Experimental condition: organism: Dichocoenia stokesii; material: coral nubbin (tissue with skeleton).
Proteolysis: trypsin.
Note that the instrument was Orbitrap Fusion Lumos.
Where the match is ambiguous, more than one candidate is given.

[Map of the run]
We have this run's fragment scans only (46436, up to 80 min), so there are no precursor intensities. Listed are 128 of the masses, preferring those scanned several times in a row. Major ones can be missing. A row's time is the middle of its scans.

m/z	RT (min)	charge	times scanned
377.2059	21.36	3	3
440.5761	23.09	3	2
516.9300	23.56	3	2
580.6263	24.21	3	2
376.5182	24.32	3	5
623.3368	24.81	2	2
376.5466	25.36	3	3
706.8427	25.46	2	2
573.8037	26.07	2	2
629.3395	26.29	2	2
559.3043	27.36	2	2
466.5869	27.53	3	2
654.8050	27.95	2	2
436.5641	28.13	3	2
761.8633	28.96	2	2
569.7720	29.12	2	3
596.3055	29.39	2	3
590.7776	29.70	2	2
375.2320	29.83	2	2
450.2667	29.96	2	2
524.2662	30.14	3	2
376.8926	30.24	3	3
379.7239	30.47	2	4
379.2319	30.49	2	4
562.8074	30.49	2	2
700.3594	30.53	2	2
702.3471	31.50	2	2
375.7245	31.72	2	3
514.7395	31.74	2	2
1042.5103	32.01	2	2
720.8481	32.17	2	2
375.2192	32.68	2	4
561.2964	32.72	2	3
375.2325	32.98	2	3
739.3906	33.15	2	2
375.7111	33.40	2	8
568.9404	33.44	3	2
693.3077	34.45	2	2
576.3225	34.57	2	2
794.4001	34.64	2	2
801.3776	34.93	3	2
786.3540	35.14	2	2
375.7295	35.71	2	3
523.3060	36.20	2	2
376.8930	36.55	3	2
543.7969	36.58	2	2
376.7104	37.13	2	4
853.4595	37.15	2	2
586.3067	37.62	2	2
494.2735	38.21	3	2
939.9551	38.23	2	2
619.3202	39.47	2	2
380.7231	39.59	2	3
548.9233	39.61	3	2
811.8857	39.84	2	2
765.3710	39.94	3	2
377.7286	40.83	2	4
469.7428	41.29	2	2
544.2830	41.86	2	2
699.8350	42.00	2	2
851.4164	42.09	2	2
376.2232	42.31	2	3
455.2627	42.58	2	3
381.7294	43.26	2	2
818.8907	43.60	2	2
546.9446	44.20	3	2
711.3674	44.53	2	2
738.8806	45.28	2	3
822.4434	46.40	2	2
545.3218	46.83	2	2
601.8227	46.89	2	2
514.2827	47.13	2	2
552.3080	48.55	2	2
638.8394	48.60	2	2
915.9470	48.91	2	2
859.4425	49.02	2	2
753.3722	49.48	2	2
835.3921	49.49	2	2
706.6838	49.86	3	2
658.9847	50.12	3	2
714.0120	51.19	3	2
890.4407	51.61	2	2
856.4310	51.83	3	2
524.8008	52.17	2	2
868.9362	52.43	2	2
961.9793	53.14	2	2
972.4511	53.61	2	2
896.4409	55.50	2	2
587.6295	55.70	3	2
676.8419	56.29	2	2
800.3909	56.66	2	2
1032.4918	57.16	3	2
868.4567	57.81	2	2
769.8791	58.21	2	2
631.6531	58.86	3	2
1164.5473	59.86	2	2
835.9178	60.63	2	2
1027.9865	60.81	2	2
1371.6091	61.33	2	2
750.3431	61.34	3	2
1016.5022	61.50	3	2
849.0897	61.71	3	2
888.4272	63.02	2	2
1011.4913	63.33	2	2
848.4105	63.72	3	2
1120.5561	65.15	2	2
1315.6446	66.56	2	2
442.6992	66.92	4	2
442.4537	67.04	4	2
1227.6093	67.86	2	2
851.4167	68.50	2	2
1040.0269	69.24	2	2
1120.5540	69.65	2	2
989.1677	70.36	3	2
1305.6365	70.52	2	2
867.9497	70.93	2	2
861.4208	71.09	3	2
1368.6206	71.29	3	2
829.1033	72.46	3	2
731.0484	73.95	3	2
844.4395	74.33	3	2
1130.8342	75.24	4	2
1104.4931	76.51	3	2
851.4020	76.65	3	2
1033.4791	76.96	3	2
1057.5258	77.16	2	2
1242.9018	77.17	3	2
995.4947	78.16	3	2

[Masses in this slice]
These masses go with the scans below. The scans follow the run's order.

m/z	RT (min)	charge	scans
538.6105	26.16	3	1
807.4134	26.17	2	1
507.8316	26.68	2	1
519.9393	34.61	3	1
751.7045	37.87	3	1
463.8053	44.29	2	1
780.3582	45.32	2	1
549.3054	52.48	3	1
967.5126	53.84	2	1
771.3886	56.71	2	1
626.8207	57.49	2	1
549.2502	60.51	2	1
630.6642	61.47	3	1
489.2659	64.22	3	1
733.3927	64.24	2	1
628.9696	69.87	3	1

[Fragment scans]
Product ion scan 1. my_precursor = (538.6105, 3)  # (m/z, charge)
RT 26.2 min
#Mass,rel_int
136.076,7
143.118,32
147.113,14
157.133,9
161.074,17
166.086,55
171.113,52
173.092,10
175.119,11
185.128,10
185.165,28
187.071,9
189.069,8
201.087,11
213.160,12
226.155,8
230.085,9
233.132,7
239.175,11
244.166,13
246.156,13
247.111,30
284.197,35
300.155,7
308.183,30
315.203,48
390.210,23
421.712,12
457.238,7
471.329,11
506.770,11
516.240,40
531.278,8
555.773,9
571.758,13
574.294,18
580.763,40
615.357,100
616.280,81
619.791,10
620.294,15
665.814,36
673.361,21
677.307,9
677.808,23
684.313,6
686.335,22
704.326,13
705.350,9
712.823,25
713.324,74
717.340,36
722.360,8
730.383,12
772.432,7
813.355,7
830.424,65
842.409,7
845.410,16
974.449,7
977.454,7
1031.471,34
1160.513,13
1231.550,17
Hits:
1) VAIVAEGEDDPKGTGR [99%]
Peak assignments:
143.118  a2
157.133  int(AI-CO)
171.113  b2
173.092  int(AE-CO)
175.119  y1
185.128  int(AI)
185.165  int(IV-CO)
187.071  int(EG)
201.087  int(AE)
213.160  int(IV)
226.155  int(PK)
284.197  b3
300.155  int(VAE)
308.183  y6++
390.210  y4
516.240  y10++
571.758  y11-H2O++
580.763  y11++
615.357  y6
616.280  y12++
665.814  y13++
722.360  y14++
730.383  y7
845.410  y8
974.449  y9
1031.471  y10
1160.513  y11
1231.550  y12

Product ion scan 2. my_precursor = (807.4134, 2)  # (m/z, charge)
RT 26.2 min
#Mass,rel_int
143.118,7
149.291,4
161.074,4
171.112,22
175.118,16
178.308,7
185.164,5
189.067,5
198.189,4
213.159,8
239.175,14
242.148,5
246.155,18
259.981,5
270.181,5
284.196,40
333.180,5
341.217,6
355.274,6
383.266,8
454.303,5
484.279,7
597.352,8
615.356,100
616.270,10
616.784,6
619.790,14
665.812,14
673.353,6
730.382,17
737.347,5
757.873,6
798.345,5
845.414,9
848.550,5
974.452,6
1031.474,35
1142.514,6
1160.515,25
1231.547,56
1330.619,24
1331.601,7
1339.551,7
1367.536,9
The same neutral mass as scan 1, at another charge and at about the same time. Shared peaks include scan 1's y6, y7, y8, y9, y10, y11, y12 and y13++.
Hits:
1) VAIVAEGEDDPKGTGR [99%]
Peak assignments:
143.118  a2
171.112  b2
175.118  y1
185.164  int(IV-CO)
213.159  int(IV)
284.196  b3
383.266  b4
454.303  b5
597.352  y6-H2O
615.356  y6
665.812  y13++
730.382  y7
757.873  y15++
845.414  y8
974.452  y9
1031.474  y10
1142.514  y11-H2O
1160.515  y11
1231.547  y12
1330.619  y13

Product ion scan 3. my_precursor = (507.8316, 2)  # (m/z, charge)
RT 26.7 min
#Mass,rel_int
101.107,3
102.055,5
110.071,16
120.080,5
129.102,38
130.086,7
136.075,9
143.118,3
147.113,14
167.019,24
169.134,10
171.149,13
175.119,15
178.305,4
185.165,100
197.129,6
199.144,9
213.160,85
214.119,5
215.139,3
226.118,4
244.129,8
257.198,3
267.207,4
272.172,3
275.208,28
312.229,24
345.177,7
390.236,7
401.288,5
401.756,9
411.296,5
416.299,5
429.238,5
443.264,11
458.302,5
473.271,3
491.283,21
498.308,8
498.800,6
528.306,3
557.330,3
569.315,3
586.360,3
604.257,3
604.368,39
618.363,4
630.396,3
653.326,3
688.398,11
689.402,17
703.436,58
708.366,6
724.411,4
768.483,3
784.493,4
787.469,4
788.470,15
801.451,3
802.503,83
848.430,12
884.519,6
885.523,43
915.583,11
Hits:
1) VLVVITDKK [35%]
2) VLVVLTDKK [30%]
3) VIVVITDKK [30%]
Peak assignments (first sequence):
101.107  Imm-K
129.102  y1-H2O
130.086  y1-NH3
147.113  y1
171.149  int(VV-CO)
185.165  a2
197.129  int(IT-H2O)
199.144  int(VV)
213.160  b2
215.139  int(IT)
244.129  int(DK)
257.198  y2-H2O
275.208  y2
312.229  b3
345.177  int(TDK)
390.236  y3
401.756  y7++
411.296  b4
429.238  int(VITD)
458.302  y8++
473.271  y4-H2O
491.283  y4
586.360  y5-H2O
604.368  y5
703.436  y6
784.493  y7-H2O
802.503  y7
915.583  y8

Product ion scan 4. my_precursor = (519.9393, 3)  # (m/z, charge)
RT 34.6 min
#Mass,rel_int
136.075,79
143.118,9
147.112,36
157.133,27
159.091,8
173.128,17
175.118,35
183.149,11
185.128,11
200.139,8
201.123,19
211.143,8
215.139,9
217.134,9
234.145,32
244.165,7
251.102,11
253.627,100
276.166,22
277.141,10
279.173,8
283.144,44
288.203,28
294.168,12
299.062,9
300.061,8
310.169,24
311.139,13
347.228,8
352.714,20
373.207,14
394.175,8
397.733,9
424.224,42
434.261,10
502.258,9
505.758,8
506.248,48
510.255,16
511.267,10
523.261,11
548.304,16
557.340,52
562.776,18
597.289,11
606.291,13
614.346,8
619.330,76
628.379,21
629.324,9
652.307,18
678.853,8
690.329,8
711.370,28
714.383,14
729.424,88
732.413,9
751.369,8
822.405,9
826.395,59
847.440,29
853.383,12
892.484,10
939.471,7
Hits:
1) HRPDLIDYNSLSK [99%]
Peak assignments:
136.075  Imm-Y
147.112  y1
173.128  int(SL-CO)
201.123  int(SL)
234.145  y2
253.627  b4++
277.141  b2-NH3
294.168  b2
310.169  b5++
347.228  y3
373.207  b3-H2O
424.224  b7++
434.261  y4
505.758  b8++
506.248  b4
548.304  y5
562.776  b9++
597.289  b10-H2O++
606.291  b10++
619.330  b5
711.370  y6
732.413  b6
826.395  y7
847.440  b7
939.471  y8
Probable co-eluting peptide: FYTAPTAIR, charge 2, m/z 520.28; its peaks: y1 175.118, y2 288.203, b2 311.139, y5 557.340, y6 628.379, y7 729.424, y8 892.484

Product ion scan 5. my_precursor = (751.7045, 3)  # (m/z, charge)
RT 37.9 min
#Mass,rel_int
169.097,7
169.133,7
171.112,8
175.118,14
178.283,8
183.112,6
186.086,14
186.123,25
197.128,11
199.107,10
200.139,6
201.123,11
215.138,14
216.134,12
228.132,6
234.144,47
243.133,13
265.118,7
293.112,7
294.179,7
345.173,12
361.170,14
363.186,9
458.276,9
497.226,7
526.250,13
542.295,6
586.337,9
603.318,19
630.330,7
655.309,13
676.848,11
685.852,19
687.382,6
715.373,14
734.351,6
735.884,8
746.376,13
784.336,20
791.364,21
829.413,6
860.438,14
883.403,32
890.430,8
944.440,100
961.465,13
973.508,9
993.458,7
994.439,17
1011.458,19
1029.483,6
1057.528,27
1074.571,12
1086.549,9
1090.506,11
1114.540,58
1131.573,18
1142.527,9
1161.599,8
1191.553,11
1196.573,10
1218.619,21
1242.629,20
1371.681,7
Hits:
1) SRLTQEGGDLGKQVEEYESK [99%]
Peak assignments:
171.112  int(LG)
186.123  int(GK)
197.128  int(LT-H2O)
200.139  int(QV-CO)
215.138  int(LT)
216.134  y2-H2O
228.132  int(QV)
234.144  y2
265.118  int(EY-CO)
293.112  int(EY)
345.173  y3-H2O
363.186  y3
458.276  b4
497.226  y8-H2O++
526.250  y4
586.337  b5
676.848  b13-H2O++
685.852  b13++
715.373  b6
784.336  y6
829.413  b8
883.403  y7
944.440  b9
993.458  y8-H2O
994.439  y8-NH3
1011.458  y8
1057.528  b10
1086.549  a11
1114.540  b11
1196.573  y10
1242.629  b12

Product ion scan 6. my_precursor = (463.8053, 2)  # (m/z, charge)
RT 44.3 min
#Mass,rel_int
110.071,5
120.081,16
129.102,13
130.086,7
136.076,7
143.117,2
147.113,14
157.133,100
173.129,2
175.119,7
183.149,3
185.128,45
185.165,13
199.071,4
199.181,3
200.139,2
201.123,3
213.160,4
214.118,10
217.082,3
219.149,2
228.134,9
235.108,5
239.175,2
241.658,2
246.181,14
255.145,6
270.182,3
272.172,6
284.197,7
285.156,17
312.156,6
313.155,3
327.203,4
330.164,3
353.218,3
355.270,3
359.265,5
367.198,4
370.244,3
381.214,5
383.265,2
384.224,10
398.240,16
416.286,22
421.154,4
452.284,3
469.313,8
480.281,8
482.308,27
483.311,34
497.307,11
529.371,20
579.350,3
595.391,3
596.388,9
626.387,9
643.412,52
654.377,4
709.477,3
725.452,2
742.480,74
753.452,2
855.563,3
Hits:
1) ALVNLGLVK [99%]
Peak assignments:
129.102  y1-H2O
130.086  y1-NH3
147.113  y1
157.133  a2
185.128  b2
185.165  int(LV-CO)
200.139  int(NL-CO)
213.160  int(LV)
214.118  int(VN)
228.134  int(NL)
246.181  y2
270.182  int(GLV)
284.197  b3
285.156  int(NLG)
327.203  int(LVN)
359.265  y3
370.244  a4
381.214  b4-NH3
383.265  int(LGLV)
384.224  int(VNLG)
398.240  b4
416.286  y4
529.371  y5
626.387  y6-NH3
643.412  y6
725.452  y7-NH3
742.480  y7
855.563  y8

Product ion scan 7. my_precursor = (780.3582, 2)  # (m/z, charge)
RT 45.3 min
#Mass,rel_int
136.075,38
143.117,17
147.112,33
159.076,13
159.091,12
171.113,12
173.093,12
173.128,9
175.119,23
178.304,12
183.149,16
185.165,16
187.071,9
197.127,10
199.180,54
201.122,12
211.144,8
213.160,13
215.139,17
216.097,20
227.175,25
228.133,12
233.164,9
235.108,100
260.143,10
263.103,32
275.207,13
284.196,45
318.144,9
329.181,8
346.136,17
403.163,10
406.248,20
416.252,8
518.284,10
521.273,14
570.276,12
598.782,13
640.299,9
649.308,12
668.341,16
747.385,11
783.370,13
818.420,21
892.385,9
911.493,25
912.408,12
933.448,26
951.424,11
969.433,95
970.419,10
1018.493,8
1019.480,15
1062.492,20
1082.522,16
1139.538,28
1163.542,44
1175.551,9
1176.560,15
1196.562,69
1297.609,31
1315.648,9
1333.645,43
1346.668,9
Hits:
1) DFTGGLGEDFDMKK [99%]
Peak assignments:
143.117  int(GL-CO)
147.112  y1
159.076  int(TG)
171.113  int(GL)
187.071  int(GE)
216.097  int(TGG)
228.133  int(GGL)
235.108  a2
260.143  int(MK)
263.103  b2
275.207  y2
329.181  int(TGGL)
346.136  b3-H2O
403.163  b4-H2O
406.248  y3
521.273  y4
570.276  y10++
598.782  y11++
640.299  y12-H2O++
649.308  y12++
668.341  y5
783.370  y6
912.408  y7
951.424  y8-H2O
969.433  y8
1082.522  y9
1139.538  y10
1196.562  y11
1297.609  y12

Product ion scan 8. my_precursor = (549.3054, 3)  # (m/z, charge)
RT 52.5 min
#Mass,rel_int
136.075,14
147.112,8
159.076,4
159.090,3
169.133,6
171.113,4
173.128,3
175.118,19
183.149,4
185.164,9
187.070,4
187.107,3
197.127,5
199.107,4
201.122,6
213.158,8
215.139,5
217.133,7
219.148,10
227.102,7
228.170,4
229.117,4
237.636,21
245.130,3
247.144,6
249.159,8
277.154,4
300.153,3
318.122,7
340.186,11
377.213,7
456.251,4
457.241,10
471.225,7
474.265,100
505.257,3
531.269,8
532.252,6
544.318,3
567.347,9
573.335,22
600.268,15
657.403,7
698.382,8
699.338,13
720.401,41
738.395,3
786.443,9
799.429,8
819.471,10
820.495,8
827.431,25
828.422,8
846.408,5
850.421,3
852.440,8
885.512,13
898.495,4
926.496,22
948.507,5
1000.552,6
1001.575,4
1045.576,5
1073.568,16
Hits:
1) KVPELMEVFVPTTR [99%]
Peak assignments:
169.133  int(VP-CO)
171.113  int(PT-CO)
175.118  y1
197.127  int(VP)
199.107  int(PT)
201.122  int(EV-CO)
219.148  int(VF-CO)
227.102  int(PE)
228.170  b2
229.117  int(EV)
237.636  y4++
245.130  int(LM)
247.144  int(VF)
300.153  int(PTT)
340.186  int(PEL)
377.213  y3
456.251  y4-H2O
457.241  y4-NH3
471.225  int(PELM)
474.265  y4
531.269  y9-H2O++
567.347  b5
573.335  y5
600.268  int(PELME)
698.382  b6
699.338  int(PELMEV)
720.401  y6
799.429  a7
819.471  y7
827.431  b7
926.496  b8
948.507  y8
1045.576  a9
1073.568  b9

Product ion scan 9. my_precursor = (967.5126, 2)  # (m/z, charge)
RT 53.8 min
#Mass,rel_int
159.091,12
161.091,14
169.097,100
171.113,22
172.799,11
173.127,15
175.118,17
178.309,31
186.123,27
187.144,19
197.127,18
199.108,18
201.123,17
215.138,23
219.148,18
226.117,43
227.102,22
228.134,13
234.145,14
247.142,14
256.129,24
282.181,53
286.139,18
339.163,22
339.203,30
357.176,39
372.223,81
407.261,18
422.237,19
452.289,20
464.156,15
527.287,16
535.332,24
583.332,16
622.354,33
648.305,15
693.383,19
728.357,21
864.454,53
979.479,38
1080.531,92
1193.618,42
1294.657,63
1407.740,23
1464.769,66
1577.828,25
Hits:
1) TSPALGLTITDNGAGSAFIK [99%]
Peak assignments:
161.091  a2
169.097  int(PA)
171.113  int(LG)
187.144  int(LT-CO)
197.127  int(LT-H2O)
215.138  int(LT)
256.129  int(SPA)
282.181  int(PAL)
286.139  b3
339.163  b4-H2O
339.203  int(PALG)
357.176  b4
407.261  y3
527.287  b6
622.354  y6
693.383  y7
864.454  y9
979.479  y10
1080.531  y11
1193.618  y12
1294.657  y13
1407.740  y14
1464.769  y15
1577.828  y16

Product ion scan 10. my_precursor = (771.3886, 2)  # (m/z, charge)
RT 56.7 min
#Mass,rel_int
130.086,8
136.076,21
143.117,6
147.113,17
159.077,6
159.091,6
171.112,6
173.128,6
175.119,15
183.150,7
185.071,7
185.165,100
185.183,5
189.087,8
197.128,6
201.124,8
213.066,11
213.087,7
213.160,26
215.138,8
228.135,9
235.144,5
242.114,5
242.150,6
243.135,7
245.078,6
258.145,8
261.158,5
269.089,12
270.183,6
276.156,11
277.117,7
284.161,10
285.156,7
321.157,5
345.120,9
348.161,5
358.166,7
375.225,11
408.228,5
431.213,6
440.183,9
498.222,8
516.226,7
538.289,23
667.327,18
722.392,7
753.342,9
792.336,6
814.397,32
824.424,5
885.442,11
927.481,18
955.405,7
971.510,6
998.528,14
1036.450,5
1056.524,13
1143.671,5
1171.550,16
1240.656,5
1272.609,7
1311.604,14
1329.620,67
Hits:
1) VIGTDELFEYVEK [99%]
Peak assignments:
130.086  y1-NH3
136.076  Imm-Y
143.117  int(IG-CO)
147.113  y1
159.077  int(GT)
171.112  int(IG)
185.165  a2
213.160  b2
215.138  int(EL-CO)
243.135  int(EL)
245.078  int(DE)
258.145  y2-H2O
261.158  int(LF)
270.183  b3
276.156  y2
277.117  int(FE)
375.225  y3
440.183  int(FEY)
538.289  y4
667.327  y5
814.397  y6
927.481  y7
1056.524  y8
1171.550  y9
1272.609  y10
1311.604  y11-H2O
1329.620  y11

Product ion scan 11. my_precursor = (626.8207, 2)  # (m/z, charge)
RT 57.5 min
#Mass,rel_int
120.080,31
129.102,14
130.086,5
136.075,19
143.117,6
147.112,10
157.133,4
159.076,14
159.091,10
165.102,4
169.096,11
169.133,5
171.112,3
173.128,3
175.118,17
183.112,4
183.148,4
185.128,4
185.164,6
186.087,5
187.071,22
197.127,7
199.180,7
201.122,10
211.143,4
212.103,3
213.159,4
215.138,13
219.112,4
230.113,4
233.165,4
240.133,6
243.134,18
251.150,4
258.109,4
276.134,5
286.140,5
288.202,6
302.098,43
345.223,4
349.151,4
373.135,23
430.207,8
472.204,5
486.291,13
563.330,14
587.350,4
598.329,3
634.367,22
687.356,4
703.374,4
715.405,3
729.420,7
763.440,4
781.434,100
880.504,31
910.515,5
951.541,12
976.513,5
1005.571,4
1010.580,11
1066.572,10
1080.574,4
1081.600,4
Hits:
1) DADAVFAFQLR [99%]
Peak assignments:
120.080  Imm-F
143.117  int(AV-CO)
159.076  a2
171.112  int(AV)
175.118  y1
187.071  b2
219.112  int(FA)
258.109  int(ADA)
276.134  int(FQ)
286.140  int(DAV)
288.202  y2
302.098  b3
373.135  b4
472.204  b5
563.330  y4
634.367  y5
781.434  y6
880.504  y7
951.541  y8
1066.572  y9

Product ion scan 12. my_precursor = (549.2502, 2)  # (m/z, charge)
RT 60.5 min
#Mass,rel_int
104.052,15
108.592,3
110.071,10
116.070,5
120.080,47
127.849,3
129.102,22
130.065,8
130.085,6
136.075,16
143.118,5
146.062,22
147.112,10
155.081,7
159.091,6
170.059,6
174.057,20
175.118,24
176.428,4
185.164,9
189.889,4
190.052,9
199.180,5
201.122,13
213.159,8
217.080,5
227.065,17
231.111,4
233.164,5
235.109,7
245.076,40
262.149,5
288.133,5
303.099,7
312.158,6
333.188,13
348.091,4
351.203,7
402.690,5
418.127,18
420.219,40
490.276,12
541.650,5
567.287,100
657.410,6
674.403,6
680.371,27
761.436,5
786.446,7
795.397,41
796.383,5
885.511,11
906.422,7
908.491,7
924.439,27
Hits:
1) [+42.0106]-MEDIFSASR [99%]
Peak assignments:
104.052  Imm-M
120.080  Imm-F
146.062  a1
174.057  b1
175.118  y1
217.080  int(ED-CO)
227.065  int(ED-H2O)
235.109  int(FS)
245.076  int(ED)
262.149  y2
303.099  b2
333.188  y3
418.127  b3
420.219  y4
567.287  y5
680.371  y6
795.397  y7
906.422  y8-H2O
924.439  y8

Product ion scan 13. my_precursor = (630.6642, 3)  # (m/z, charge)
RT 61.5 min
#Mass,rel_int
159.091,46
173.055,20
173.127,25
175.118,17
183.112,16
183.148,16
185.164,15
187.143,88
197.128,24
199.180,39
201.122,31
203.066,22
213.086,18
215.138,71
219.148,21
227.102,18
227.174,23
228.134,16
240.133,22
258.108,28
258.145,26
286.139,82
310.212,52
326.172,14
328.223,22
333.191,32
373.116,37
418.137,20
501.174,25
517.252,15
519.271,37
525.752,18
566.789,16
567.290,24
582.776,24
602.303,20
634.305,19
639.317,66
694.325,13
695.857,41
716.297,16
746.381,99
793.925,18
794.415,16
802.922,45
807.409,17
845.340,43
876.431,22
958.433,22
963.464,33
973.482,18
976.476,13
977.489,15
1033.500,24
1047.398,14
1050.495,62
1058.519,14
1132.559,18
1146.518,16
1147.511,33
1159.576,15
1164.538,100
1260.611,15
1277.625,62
Hits: unassigned

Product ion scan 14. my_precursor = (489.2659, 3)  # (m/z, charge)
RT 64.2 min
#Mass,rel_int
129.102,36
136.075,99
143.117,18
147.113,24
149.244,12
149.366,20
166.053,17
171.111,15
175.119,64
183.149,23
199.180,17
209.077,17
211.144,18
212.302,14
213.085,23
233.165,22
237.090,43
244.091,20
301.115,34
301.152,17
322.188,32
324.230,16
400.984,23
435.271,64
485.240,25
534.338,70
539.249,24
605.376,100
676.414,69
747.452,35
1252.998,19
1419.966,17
Hits:
1) NEGIAAYAAAVLFR [99%]
Peak assignments:
136.075  Imm-Y
143.117  int(GI-CO)
171.111  int(GI)
175.119  y1
244.091  b2
301.115  b3
322.188  y2
435.271  y3
485.240  b5
534.338  y4
539.249  b6-NH3
605.376  y5
676.414  y6
747.452  y7

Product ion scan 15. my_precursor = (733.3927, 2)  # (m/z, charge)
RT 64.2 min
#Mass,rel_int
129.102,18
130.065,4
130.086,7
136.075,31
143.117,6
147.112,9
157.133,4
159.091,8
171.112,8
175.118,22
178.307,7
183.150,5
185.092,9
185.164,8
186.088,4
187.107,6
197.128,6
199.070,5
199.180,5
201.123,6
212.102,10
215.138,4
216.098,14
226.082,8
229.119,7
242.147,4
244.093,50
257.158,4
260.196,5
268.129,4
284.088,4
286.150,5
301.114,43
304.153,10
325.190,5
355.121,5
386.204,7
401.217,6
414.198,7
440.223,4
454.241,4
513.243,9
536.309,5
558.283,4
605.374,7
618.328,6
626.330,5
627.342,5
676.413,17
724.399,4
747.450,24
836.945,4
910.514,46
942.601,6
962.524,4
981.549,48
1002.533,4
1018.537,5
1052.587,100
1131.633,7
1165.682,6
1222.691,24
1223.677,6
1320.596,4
The same neutral mass as scan 14, at another charge and at about the same time. The peaks in common include scan 14's b2, b3, y1, y5, y6 and y7.
Hits:
1) NEGIAAYAAAVLFR [99%]
Peak assignments:
136.075  Imm-Y
143.117  int(GI-CO)
171.112  int(GI)
175.118  y1
216.098  a2
226.082  b2-H2O
242.147  int(GIA)
244.093  b2
284.088  b3-NH3
301.114  b3
386.204  a4
414.198  b4
605.374  y5
676.413  y6
747.450  y7
910.514  y8
981.549  y9
1052.587  y10
1222.691  y12

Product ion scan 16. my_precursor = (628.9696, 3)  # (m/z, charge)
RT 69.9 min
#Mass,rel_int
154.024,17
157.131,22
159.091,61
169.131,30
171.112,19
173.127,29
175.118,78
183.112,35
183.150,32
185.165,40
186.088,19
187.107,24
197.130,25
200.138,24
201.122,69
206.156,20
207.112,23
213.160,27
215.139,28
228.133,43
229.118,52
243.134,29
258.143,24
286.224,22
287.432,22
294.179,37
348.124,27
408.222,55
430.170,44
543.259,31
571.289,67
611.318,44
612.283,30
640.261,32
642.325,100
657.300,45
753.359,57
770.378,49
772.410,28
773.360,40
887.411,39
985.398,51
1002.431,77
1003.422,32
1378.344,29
Hits:
1) INWENILDNMAYNFK [99%]
Peak assignments:
159.091  Imm-W
200.138  a2
201.122  int(LD-CO)
228.133  b2
229.118  int(LD)
294.179  y2
408.222  y3
430.170  int(NWE)
543.259  b4
571.289  y4
640.261  b5-NH3
642.325  y5
657.300  b5
753.359  b6-NH3
770.378  b6
773.360  y6
887.411  y7
985.398  y8-NH3
1002.431  y8

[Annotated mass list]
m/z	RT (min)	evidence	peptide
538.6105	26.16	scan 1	VAIVAEGEDDPKGTGR
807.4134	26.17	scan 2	VAIVAEGEDDPKGTGR
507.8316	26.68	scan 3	VLVVITDKK (I or L uncertain)
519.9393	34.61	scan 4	HRPDLIDYNSLSK
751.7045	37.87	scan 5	SRLTQEGGDLGKQVEEYESK
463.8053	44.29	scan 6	ALVNLGLVK
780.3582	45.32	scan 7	DFTGGLGEDFDMKK
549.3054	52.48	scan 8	KVPELMEVFVPTTR
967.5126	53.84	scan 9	TSPALGLTITDNGAGSAFIK
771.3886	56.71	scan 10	VIGTDELFEYVEK
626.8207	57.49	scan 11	DADAVFAFQLR
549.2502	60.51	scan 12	[+42.0106]-MEDIFSASR
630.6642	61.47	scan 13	unlabelled
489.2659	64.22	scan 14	NEGIAAYAAAVLFR
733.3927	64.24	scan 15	NEGIAAYAAAVLFR
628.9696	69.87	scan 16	INWENILDNMAYNFK